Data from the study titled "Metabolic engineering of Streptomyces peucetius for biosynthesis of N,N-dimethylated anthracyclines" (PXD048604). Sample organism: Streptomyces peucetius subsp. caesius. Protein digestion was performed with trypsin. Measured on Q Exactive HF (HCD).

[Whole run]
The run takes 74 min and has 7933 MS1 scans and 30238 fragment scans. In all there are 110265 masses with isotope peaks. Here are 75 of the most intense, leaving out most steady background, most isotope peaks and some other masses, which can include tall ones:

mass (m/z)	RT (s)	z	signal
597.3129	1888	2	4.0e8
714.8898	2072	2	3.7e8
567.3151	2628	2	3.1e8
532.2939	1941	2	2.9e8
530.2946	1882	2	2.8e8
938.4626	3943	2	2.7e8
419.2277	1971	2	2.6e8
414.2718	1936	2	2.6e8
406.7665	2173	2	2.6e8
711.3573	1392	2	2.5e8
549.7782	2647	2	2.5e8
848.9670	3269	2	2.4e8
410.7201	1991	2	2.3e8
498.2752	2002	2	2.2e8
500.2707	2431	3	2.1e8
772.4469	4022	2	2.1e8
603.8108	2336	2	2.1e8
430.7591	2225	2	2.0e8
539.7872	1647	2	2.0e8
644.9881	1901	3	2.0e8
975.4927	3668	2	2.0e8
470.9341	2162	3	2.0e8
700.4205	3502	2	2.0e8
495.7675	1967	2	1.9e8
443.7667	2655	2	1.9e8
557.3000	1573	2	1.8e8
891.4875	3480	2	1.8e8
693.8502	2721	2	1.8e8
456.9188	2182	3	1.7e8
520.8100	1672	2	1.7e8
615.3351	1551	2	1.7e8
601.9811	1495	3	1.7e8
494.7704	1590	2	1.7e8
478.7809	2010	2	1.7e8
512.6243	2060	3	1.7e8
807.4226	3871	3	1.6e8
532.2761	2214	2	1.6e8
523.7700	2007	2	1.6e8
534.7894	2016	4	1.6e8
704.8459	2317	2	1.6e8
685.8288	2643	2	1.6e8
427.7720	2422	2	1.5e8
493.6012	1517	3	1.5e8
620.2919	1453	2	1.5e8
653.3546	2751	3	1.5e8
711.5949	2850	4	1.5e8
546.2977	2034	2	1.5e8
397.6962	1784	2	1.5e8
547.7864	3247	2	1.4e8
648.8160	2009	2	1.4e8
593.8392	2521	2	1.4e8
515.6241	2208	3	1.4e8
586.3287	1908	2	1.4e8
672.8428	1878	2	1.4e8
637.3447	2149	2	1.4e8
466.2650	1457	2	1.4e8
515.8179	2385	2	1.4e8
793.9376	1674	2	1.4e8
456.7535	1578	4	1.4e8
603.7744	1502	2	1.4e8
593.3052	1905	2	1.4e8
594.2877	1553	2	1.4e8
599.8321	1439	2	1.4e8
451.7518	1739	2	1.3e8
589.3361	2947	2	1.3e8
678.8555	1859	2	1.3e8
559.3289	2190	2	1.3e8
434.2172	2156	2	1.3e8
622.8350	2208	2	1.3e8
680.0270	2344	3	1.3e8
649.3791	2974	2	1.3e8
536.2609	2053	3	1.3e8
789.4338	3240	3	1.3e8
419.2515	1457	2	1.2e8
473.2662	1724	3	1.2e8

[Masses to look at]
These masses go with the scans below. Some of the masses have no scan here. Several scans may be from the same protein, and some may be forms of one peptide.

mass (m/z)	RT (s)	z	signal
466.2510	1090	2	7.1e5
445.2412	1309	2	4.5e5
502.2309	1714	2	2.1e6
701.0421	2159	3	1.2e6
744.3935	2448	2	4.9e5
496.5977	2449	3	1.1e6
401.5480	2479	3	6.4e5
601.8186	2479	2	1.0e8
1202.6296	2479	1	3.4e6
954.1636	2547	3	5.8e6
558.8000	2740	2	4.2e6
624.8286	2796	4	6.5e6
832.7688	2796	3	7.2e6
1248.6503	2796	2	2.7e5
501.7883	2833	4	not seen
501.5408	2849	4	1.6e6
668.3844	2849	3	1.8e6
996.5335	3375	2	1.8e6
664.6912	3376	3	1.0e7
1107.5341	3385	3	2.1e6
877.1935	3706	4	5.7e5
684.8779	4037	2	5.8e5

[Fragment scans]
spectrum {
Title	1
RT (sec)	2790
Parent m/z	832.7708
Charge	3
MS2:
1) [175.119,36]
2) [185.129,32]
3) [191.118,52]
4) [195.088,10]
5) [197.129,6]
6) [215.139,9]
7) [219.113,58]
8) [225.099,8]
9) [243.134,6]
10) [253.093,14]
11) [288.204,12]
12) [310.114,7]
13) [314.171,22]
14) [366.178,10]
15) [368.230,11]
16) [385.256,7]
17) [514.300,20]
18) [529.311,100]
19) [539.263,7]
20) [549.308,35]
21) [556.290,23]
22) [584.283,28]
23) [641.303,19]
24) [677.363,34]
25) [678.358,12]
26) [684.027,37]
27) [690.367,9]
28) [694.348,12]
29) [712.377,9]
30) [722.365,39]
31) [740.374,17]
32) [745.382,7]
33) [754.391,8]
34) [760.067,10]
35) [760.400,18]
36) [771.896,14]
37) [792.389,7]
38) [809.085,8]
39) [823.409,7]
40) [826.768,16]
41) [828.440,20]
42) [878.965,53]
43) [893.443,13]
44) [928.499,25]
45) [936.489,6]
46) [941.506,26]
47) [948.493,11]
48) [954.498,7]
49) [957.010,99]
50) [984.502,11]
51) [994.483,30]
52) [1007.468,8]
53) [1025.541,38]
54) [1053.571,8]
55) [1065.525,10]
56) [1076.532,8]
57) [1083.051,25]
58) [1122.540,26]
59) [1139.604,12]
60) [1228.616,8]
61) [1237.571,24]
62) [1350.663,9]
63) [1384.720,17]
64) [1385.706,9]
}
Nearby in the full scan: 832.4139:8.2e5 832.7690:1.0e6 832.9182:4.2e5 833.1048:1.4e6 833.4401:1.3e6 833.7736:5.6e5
Peaks accounted for:
529.311: y5
957.010: y19(2+)
219.113: b2
878.965: y17(2+)
191.118: a2
722.365: y14(2+)
1025.541: y20(2+)
175.119: y1
549.308: y10(2+)
584.283: b5
941.506: y9
928.499: y18(2+)
1083.051: y21(2+)
556.290: a5
828.440: y16(2+)
641.303: b6
760.400: y22(3+) M+1
740.374: b7
826.768: p-H2O(3+)
253.093: int DH
771.896: y15(2+)
1139.604: y22(2+)
288.204: y2
984.502: b19(2+)
368.230: y3-NH3
948.493: y19-NH3(2+)
760.067: y22(3+)
366.178: int LDH
195.088: int HG
712.377: a7
215.139: int TL
1053.571: b10
225.099: int DH-CO
809.085: y23(3+)
310.114: int DHG
745.382: y7
385.256: y3
954.498: b9
823.409: b8-H2O
197.129: int PV
936.489: b9-H2O
Proposed peptide: AFLDHGVTLVGSSDRPVTDGSPLR 99%

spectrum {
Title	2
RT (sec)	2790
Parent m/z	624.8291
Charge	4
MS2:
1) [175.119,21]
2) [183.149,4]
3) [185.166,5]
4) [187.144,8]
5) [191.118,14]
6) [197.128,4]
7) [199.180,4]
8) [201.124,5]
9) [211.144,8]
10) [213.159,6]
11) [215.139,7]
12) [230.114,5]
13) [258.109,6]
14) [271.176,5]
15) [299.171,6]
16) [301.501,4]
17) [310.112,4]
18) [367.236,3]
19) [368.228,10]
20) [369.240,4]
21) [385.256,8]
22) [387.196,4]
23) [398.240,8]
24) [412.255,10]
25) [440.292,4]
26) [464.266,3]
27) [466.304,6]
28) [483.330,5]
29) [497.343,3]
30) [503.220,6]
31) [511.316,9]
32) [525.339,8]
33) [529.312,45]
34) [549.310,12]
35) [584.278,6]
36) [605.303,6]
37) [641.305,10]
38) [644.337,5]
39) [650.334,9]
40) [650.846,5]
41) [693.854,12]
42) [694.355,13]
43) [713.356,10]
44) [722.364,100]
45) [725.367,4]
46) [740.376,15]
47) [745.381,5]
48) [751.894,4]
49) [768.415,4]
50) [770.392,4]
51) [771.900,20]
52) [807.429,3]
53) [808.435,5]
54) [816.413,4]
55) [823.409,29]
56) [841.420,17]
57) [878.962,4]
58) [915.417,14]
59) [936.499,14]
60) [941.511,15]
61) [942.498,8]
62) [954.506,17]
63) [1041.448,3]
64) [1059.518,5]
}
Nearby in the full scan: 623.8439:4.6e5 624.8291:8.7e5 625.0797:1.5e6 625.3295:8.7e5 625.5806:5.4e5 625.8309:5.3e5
Same neutral mass as scan 1, at another charge and at about the same time. The peaks in common include scan 1's y3, y5, y7, y9, y10(2+), y14(2+), y15(2+) and y17(2+).
Peaks accounted for:
722.364: y14(2+)
529.312: y5
823.409: b8-H2O
175.119: y1
771.900: y15(2+)
841.420: b8
954.506: b9
740.376: b7
941.511: y9
191.118: a2
936.499: b9-H2O
694.355: y13(2+) M+1
549.310: y10(2+)
693.854: y13(2+)
713.356: y14-H2O(2+)
641.305: b6
368.228: y3-NH3
650.334: y12(2+)
187.144: int TL-CO
385.256: y3
211.144: int PL
215.139: int TL
584.278: b5
213.159: int LV
201.124: int VT
185.166: int LV-CO
271.176: y2-NH3
745.381: y7
644.337: y6
878.962: y17(2+)
183.149: int PL-CO
197.128: int PV
310.112: int DHG
Proposed peptide: AFLDHGVTLVGSSDRPVTDGSPLR 99%

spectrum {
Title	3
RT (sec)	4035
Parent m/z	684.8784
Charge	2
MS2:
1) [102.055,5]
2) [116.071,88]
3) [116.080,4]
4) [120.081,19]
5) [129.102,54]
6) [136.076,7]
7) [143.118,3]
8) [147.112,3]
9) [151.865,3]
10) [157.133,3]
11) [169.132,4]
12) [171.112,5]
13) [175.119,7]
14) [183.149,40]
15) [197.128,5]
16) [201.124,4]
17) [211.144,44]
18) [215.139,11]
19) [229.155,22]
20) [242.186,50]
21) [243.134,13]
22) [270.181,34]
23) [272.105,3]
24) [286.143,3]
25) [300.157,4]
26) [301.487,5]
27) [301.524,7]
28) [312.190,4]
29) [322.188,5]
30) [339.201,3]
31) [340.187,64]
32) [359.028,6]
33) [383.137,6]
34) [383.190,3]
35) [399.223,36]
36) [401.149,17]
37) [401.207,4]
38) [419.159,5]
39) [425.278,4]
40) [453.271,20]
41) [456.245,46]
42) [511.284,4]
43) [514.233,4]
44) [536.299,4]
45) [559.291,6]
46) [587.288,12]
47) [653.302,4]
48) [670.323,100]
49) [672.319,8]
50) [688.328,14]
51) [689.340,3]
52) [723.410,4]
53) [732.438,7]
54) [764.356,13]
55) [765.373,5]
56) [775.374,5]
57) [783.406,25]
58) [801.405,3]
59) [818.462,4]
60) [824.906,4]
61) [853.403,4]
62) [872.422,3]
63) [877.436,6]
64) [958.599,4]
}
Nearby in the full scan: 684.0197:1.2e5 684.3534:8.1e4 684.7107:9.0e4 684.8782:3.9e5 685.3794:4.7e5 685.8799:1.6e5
Peaks accounted for:
670.323: b6-H2O
116.071: y1
340.187: y3-H2O
129.102: a1
242.186: a2
456.245: b4
211.144: y2-H2O
399.223: b3
270.181: b2
783.406: b7-H2O
229.155: y2
453.271: y4-H2O
688.328: b6
243.134: int LE
587.288: b5
215.139: int TI
559.291: a5
197.128: int TI-H2O
419.159: int EGMT
102.055: imm E
312.190: int TIP
425.278: int TIPL
300.157: int LEG
Proposed peptide: [+57.0215]-VLEGMTIPLELP 75%

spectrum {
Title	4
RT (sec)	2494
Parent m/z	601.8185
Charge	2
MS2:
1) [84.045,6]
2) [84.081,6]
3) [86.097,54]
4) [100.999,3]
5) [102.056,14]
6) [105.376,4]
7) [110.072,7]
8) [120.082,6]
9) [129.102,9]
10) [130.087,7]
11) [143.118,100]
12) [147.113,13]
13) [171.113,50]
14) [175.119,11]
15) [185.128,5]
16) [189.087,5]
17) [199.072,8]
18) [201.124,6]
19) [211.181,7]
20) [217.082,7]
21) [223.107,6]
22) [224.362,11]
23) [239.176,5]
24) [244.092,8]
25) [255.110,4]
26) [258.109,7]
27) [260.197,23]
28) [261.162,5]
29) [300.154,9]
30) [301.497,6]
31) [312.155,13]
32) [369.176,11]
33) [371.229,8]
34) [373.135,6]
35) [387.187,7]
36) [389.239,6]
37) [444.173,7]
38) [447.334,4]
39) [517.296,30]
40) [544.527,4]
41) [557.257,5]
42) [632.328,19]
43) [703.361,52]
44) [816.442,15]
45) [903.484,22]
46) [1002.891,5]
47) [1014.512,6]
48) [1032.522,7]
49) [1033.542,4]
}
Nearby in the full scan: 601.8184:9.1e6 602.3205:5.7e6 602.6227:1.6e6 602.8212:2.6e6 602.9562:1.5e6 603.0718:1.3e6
Peaks accounted for:
143.118: a2
86.097: imm L/I
703.361: y7
171.113: b2
517.296: y5
260.197: y2
903.484: y9
632.328: y6
816.442: y8
102.056: imm E
147.113: y1
369.176: b4-H2O
300.154: b3
129.102: y1-H2O
371.229: y3-H2O
199.072: int ES-H2O
244.092: int ADG
130.087: y1-NH3
217.082: int ES
387.187: b4
258.109: int GAE
1032.522: y10
1014.512: y10-H2O
373.135: int DGAE
84.081: imm K-NH3
84.045: imm E-H2O
389.239: y3
201.124: int SL
185.128: int LA
189.087: int ES-CO
Proposed peptide: GLESLADGAEIK 99%

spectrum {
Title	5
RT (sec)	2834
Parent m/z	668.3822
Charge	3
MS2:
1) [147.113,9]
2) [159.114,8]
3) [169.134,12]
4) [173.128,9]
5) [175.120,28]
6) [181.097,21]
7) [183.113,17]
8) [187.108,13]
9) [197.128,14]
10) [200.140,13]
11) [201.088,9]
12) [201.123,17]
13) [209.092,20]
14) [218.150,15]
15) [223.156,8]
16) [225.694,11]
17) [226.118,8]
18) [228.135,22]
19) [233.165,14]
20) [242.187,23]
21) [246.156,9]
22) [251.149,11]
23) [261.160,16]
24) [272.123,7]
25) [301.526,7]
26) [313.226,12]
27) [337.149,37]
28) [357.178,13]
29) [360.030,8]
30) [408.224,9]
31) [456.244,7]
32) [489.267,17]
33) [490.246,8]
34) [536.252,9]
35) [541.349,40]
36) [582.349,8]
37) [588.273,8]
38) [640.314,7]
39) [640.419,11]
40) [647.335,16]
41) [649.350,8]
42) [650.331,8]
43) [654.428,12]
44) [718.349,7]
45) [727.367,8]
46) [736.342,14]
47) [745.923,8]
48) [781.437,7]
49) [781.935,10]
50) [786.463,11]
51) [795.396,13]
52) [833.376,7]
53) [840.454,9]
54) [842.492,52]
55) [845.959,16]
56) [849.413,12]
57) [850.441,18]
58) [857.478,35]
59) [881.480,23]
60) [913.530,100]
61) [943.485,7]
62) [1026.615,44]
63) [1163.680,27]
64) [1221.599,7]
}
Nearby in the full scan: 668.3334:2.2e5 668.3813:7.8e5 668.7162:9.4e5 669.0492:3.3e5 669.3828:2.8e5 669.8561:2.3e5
Peaks accounted for:
913.530: y9
842.492: y8
1026.615: y10
541.349: y5
175.120: y1
1163.680: y11
881.480: y19(2+)
242.187: b2
489.267: b11(2+)
845.959: y18(2+)
197.128: int PV
200.140: int KA
169.134: int PV-CO
654.428: y6
313.226: b3
251.149: int HL
781.935: y17(2+) M+1
201.088: int AE
246.156: y2
840.454: b10
745.923: y16(2+)
223.156: int HL-CO
582.349: y11(2+)
781.437: y17(2+)
272.123: int AEA
Proposed peptide: LKAEAGGGGVHLAGMLPVVAR 99%
From: Anti-sigma factor antagonist (OGH68_14035, A0ABY6IK13)

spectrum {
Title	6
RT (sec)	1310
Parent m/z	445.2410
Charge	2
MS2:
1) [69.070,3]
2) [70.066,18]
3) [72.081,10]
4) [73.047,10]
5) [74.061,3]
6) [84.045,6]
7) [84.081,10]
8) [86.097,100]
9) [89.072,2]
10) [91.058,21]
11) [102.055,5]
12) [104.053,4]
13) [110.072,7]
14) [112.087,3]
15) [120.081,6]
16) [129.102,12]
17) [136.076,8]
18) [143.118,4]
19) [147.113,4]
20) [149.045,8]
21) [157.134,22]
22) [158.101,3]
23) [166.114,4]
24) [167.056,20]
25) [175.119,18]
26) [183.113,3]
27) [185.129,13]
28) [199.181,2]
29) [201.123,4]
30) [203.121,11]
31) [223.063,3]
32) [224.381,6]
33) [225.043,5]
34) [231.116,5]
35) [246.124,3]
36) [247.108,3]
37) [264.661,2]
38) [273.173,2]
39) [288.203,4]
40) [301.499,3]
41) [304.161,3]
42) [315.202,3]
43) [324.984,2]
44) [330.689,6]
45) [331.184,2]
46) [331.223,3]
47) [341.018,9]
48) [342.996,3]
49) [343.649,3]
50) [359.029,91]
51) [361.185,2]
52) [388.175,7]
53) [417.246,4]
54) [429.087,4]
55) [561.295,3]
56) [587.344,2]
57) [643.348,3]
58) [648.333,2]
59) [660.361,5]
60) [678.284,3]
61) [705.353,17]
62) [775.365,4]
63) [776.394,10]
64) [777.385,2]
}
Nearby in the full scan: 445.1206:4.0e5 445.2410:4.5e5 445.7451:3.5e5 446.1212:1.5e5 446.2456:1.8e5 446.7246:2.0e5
Peaks accounted for:
86.097: imm L/I
157.134: a2
175.119: y1
705.353: y7
185.129: b2
776.394: y8
84.045: imm E-H2O
102.055: imm E
561.295: y5
304.161: y2
112.087: imm R-NH3
648.333: y6
361.185: y3
Proposed peptide: IAGSSLGER 99%

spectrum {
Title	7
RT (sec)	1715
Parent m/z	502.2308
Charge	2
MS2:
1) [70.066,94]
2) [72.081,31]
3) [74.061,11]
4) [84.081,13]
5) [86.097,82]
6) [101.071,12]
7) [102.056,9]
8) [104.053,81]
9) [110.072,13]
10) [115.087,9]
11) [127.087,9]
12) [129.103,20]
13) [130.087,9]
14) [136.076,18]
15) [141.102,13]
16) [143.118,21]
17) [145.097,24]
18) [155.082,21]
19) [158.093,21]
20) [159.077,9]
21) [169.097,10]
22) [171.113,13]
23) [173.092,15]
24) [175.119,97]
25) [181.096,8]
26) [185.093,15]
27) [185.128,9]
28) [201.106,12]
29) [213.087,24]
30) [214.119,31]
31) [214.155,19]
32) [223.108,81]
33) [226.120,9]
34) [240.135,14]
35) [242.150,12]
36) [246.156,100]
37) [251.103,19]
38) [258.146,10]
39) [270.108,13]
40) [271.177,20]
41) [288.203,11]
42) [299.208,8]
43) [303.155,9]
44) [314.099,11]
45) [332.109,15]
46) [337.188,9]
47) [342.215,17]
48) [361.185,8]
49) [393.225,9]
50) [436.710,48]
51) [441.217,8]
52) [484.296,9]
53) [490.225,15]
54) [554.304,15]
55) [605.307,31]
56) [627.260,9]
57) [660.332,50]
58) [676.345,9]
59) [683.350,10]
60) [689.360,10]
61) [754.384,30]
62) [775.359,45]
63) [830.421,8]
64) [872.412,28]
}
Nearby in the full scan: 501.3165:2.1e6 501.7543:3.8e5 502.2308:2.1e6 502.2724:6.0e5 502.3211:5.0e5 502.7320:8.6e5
Peaks accounted for:
246.156: y2
175.119: y1
70.066: imm P
86.097: imm L/I
104.053: imm M
660.332: y6
436.710: y8(2+)
775.359: y7
872.412: y8
213.087: int PD
158.093: y1-NH3
143.118: int GL-CO
185.093: int PD-CO
490.225: y4
171.113: int GL
270.108: int PDG
201.106: a2
102.056: imm E
627.260: int PDGLED
361.185: y3
Proposed peptide: MPDGLEDAR 99%

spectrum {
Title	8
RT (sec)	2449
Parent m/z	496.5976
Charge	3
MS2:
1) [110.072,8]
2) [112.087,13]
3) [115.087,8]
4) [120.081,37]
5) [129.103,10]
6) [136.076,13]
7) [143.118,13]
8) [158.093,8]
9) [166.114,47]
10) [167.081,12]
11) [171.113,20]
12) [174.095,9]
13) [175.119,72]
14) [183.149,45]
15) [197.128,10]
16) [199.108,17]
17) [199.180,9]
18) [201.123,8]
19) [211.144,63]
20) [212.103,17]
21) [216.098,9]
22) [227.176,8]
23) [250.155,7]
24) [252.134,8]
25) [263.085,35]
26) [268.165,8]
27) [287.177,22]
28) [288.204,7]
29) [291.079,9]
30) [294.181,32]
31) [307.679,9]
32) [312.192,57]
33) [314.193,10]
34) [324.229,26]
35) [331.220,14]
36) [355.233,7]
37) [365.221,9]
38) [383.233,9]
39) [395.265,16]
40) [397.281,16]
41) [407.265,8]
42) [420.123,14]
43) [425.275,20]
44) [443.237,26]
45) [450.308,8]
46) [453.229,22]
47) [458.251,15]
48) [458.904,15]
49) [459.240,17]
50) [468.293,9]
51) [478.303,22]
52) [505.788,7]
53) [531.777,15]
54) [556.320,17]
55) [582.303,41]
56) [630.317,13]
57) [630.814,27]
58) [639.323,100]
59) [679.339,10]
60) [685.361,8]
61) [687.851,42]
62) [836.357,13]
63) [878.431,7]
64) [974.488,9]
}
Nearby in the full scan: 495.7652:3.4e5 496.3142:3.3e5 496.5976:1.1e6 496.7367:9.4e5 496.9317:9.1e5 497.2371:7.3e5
Peaks accounted for:
639.323: y10(2+)
175.119: y1
211.144: b2
183.149: a2
687.851: y11(2+)
582.303: y9(2+)
120.081: imm F
630.814: y10-NH3(2+)
212.103: int PN
459.240: y11(3+) M+1
531.777: y8(2+)
458.251: y3
458.904: y11(3+)
630.317: y10-H2O(2+)
112.087: imm R-NH3
679.339: y11-NH3(2+)
216.098: int NT
307.679: y4(2+)
974.488: y7-NH3
158.093: y1-NH3
Proposed peptide: LPNTAFTERPWR 99%

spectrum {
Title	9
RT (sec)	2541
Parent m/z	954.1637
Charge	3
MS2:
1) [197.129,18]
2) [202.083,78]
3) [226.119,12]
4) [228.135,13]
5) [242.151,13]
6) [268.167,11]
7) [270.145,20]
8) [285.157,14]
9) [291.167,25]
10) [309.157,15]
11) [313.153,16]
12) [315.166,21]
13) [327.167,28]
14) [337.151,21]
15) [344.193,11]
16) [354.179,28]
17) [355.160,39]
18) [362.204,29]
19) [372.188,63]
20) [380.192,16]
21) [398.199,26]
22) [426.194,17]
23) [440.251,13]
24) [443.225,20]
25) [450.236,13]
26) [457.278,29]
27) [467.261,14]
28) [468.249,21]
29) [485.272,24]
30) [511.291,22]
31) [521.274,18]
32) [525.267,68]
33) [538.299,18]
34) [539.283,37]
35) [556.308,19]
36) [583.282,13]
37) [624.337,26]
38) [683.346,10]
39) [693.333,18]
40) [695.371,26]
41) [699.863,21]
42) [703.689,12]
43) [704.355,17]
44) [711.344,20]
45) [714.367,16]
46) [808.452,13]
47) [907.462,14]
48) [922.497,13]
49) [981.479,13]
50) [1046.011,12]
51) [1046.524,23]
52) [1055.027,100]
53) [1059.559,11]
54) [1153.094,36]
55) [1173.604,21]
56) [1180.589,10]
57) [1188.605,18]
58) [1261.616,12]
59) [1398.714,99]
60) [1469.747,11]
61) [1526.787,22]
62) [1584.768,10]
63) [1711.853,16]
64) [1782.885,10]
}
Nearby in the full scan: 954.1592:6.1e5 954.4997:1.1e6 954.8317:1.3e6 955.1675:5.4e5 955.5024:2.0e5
Peaks accounted for:
1055.027: y23(2+)
1398.714: y14
202.083: b2
525.267: y5
372.188: b4
355.160: b4-NH3
539.283: b6-NH3
1153.094: y25(2+)
362.204: y4
457.278: a5
327.167: int PAGT
354.179: b4-H2O
624.337: y6
695.371: y7
291.167: y3
485.272: b5
1046.524: y23-NH3(2+)
1526.787: y16
1173.604: y12
315.166: b3
468.249: b5-NH3
699.863: y14(2+)
556.308: b6
538.299: b6-H2O
1188.605: y26(2+)
197.129: int PV
521.274: y10-H2O(2+)
1711.853: y18
467.261: b5-H2O
285.157: int NLG
922.497: y9
808.452: y8
228.135: int NL
242.151: int GIA
1046.011: y23-H2O(2+)
226.119: int PQ
1469.747: y15
268.167: int APV
1059.559: y10
344.193: y4-H2O
1782.885: y19
Proposed peptide: SNLGIAPVPAGTAGQGAPQGGHNLAVYAGSK 99%

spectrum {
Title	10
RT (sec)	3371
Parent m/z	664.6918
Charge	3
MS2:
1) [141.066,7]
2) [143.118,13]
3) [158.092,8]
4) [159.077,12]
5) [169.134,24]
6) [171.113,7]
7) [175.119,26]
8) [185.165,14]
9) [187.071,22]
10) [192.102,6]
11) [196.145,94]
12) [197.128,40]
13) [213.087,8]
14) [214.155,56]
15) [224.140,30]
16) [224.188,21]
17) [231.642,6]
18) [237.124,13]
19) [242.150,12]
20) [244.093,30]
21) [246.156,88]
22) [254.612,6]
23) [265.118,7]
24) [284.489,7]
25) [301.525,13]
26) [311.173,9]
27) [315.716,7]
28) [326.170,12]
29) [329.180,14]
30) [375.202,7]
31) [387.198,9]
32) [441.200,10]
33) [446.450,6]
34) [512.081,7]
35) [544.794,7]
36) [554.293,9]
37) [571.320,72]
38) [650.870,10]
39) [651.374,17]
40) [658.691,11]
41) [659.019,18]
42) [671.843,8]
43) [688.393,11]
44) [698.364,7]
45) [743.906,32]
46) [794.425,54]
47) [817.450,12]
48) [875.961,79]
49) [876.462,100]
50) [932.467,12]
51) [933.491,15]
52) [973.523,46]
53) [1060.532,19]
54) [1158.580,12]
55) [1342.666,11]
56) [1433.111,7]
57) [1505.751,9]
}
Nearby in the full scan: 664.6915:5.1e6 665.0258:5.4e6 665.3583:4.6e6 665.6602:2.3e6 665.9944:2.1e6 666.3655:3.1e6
Peaks accounted for:
876.462: y15(2+) M+1
246.156: y2
875.961: y15(2+)
571.320: y5
214.155: a2
794.425: y14(2+)
197.128: int VP
743.906: y13(2+)
224.140: b2-H2O
175.119: y1
169.134: int VP-CO
187.071: int GE
659.019: p-NH3(3+)
237.124: int YT-CO
932.467: y8
326.170: int PVE
242.150: b2
817.450: y7
1158.580: b10-NH3
159.077: int TG
658.691: p-H2O(3+)
650.870: y11(2+)
387.198: b3-H2O
554.293: y5-NH3
158.092: y1-NH3
375.202: y3
265.118: int YT
141.066: int TG-H2O
544.794: y9(2+)
Proposed peptide: QIYTGEVLRDFVPVEAR 99%

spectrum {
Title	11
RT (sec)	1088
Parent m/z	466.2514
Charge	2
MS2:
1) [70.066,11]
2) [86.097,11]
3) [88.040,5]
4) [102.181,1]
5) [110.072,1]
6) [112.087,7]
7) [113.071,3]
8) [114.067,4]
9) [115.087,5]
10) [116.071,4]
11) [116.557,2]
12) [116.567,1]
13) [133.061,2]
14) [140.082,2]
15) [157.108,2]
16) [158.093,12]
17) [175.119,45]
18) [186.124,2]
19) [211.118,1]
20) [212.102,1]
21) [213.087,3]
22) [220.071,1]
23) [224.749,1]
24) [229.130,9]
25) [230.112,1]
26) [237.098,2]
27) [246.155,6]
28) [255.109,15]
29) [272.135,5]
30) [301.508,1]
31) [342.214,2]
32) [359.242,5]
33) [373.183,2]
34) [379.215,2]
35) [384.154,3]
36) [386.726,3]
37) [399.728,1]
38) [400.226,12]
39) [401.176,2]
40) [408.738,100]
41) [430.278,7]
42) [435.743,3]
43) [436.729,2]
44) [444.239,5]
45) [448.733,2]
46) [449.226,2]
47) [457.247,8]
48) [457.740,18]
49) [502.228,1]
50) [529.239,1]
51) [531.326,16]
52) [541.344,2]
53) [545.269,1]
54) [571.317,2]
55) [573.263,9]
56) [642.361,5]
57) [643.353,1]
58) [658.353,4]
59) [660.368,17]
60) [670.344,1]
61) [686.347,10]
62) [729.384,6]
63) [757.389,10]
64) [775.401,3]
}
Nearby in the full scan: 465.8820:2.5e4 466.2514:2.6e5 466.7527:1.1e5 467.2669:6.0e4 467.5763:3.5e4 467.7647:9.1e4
Peaks accounted for: no ion series assigned
Proposed peptide: no peptide assigned

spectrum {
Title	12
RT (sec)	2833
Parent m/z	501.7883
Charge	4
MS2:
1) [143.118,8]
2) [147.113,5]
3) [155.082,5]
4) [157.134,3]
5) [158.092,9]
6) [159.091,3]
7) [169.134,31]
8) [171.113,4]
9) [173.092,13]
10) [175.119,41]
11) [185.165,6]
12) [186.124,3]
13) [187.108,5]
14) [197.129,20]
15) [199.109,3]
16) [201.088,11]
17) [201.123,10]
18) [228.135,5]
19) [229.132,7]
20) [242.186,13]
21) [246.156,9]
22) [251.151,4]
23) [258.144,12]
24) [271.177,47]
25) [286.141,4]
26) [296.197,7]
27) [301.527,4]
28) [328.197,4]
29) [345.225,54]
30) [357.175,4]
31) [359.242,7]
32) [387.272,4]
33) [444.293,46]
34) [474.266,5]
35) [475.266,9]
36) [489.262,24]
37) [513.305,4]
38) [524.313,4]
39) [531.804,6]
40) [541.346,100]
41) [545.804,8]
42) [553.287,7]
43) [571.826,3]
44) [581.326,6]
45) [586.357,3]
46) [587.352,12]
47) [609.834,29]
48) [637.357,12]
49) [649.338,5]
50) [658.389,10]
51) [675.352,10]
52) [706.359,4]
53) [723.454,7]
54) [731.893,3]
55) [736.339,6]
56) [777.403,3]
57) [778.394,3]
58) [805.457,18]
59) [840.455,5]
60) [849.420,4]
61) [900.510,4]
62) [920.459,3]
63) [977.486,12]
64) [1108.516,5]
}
Peaks accounted for:
541.346: y5
345.225: y3
271.177: y5(2+)
444.293: y4
175.119: y1
169.134: int PV-CO
609.834: b14(2+)
489.262: b11(2+)
197.129: int PV
242.186: b2
173.092: int AE-CO
201.088: int AE
675.352: b15(2+)
158.092: y1-NH3
246.156: y2
545.804: b12(2+)
143.118: int VA-CO
229.132: y2-NH3
296.197: b3-NH3
581.326: b13(2+)
840.455: b10
328.197: y3-NH3
171.113: int VA
251.151: int HL
513.305: b5
731.893: b16(2+)
Proposed peptide: LKAEAGGGGVHLAGMLPVVAR with an M+1 precursor 99%
From: Anti-sigma factor antagonist (OGH68_14035, A0ABY6IK13)

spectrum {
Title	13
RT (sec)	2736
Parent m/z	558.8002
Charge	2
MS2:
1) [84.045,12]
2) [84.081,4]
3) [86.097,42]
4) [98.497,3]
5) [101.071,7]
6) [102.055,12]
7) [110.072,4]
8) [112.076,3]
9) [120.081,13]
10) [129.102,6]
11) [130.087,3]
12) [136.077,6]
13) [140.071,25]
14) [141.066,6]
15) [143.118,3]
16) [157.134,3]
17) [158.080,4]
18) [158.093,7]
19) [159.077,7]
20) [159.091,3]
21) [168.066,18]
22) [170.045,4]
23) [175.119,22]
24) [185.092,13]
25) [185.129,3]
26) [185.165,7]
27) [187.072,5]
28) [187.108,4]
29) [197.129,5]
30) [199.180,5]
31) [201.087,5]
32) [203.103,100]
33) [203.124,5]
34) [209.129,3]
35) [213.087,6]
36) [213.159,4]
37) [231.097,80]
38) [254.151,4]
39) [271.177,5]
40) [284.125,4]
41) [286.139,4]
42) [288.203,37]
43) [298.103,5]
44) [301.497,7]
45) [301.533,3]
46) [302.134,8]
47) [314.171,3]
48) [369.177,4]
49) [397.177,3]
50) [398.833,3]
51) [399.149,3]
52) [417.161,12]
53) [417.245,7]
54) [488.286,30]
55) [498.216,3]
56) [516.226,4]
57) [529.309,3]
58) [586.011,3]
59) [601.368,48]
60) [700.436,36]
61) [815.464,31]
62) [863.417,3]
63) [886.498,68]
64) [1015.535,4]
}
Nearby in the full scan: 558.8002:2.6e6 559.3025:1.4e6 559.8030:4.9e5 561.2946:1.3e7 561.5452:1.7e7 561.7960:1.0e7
Peaks accounted for:
203.103: a2
231.097: b2
886.498: y8
601.368: y5
86.097: imm L/I
288.203: y2
700.436: y6
815.464: y7
488.286: y4
175.119: y1
102.055: imm E
84.045: imm E-H2O
417.161: b4
302.134: b3
159.077: int AD-CO
158.093: y1-NH3
185.165: int VL-CO
417.245: y3
213.087: b2-H2O
187.072: int AD
201.087: int EA
271.177: y2-NH3
284.125: b3-H2O
213.159: int VL
1015.535: y9
286.139: int ADV
516.226: b5
314.171: int LAE
157.134: int LA-CO
399.149: b4-H2O
498.216: b5-H2O
185.129: int LA
Proposed peptide: TEADVLAELR 99%

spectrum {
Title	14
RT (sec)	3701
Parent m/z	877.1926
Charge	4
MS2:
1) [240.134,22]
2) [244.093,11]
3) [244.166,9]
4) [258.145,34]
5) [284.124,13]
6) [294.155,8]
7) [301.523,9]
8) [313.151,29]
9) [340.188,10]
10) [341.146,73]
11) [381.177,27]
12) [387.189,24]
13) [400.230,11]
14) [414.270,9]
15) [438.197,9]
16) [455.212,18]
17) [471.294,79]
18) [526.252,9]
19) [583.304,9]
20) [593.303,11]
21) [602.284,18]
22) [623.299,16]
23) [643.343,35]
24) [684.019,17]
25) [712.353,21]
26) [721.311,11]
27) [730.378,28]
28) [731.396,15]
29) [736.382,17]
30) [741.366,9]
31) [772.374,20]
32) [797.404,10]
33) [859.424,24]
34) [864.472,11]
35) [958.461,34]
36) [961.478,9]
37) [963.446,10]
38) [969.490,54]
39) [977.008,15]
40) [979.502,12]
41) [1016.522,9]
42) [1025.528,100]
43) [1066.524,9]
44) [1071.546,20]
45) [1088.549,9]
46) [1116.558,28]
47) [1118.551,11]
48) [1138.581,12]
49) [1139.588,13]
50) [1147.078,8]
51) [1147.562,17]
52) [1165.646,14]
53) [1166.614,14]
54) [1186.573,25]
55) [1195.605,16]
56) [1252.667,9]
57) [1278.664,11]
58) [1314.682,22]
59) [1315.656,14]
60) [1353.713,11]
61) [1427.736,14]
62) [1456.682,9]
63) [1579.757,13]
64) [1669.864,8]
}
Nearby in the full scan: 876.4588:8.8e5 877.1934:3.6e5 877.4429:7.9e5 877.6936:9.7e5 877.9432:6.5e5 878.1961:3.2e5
Peaks accounted for:
1025.528: y19(2+)
471.294: y5
341.146: int PGGE
969.490: b8
643.343: y7
258.145: b2
958.461: y9
1116.558: b9
381.177: int GEPP
1186.573: y11
387.189: b3
240.134: b2-H2O
1314.682: y12
772.374: y8
1071.546: y10
602.284: int PEIDF
455.212: int PEID
684.019: y19(3+)
1195.605: y23(2+)
623.299: int PPADLE
977.008: y18(2+)
1427.736: y13
284.124: int GEP
1118.551: y21(2+)
244.093: int GGE
340.188: int PEI
797.404: y23(3+)
414.270: y4
438.197: int PGGEP
1456.682: b13
526.252: int PADLE
741.366: b6
1016.522: y19-H2O(2+)
1147.078: y22(2+)
1669.864: y15
Proposed peptide: [+57.0215]-SIEKPEIDFPGGEPPADLEIKDIWEGDGPVAK 70%

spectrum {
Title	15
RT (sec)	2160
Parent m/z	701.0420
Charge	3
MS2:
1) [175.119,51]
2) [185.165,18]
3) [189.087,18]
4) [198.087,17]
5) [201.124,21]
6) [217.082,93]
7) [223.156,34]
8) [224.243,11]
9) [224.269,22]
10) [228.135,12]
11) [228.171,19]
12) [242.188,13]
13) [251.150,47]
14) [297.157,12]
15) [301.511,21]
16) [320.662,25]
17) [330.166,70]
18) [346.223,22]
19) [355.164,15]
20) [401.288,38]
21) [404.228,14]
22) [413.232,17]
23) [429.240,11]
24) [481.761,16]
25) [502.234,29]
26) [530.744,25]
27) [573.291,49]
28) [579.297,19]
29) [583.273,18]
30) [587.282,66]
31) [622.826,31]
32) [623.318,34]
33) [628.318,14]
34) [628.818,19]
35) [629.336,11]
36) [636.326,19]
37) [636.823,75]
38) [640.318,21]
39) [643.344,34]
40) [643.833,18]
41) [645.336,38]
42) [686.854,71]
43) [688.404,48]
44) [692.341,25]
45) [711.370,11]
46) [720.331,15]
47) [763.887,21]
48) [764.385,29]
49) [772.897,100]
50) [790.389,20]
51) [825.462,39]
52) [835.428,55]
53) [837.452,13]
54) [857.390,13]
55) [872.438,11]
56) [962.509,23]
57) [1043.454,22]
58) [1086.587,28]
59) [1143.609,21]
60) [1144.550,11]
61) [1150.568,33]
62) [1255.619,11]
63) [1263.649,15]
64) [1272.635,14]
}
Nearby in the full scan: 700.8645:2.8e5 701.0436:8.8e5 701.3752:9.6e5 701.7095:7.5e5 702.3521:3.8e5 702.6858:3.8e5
Peaks accounted for:
772.897: y14(2+)
217.082: b2
330.166: b3
175.119: y1
688.404: y6
825.462: y7
401.288: y3
764.385: y14-NH3(2+)
962.509: y8
763.887: y14-H2O(2+)
583.273: int PAGELD
189.087: a2
413.232: y7(2+)
481.761: y8(2+)
355.164: int PAGE
404.228: y7-H2O(2+)
429.240: b4
Proposed peptide: SEIVKPAGELDHHTADLLR 99%
From: Anti-sigma factor antagonist (OGH68_14035, A0ABY6IK13)

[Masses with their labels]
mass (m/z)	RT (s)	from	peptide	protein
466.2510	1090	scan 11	not assigned	-
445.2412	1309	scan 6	IAGSSLGER	-
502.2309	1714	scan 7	MPDGLEDAR	-
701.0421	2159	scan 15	SEIVKPAGELDHHTADLLR	Anti-sigma factor antagonist (A0ABY6IK13)
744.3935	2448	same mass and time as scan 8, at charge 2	LPNTAFTERPWR	-
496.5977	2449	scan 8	LPNTAFTERPWR	-
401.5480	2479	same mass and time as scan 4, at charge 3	GLESLADGAEIK	-
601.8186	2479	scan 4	GLESLADGAEIK	-
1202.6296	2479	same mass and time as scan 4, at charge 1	GLESLADGAEIK	-
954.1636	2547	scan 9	SNLGIAPVPAGTAGQGAPQGGHNLAVYAGSK	-
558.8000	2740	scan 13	TEADVLAELR	-
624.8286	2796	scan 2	AFLDHGVTLVGSSDRPVTDGSPLR	-
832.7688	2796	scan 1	AFLDHGVTLVGSSDRPVTDGSPLR	-
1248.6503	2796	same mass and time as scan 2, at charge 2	AFLDHGVTLVGSSDRPVTDGSPLR	-
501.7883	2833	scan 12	LKAEAGGGGVHLAGMLPVVAR with an M+1 precursor	Anti-sigma factor antagonist (A0ABY6IK13)
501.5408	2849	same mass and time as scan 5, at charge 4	LKAEAGGGGVHLAGMLPVVAR	Anti-sigma factor antagonist (A0ABY6IK13)
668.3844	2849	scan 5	LKAEAGGGGVHLAGMLPVVAR	Anti-sigma factor antagonist (A0ABY6IK13)
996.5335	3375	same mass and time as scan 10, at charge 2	QIYTGEVLRDFVPVEAR	-
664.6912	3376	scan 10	QIYTGEVLRDFVPVEAR	-
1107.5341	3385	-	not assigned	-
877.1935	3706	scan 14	[+57.0215]-SIEKPEIDFPGGEPPADLEIKDIWEGDGPVAK (uncertain)	-
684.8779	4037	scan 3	[+57.0215]-VLEGMTIPLELP (uncertain)	-

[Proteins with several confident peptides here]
- Scans 5, 12 and 15: 2 peptides of Anti-sigma factor antagonist (OGH68_14035, A0ABY6IK13). These scans cover residues 24-42 and 79-99 of its 122 residues.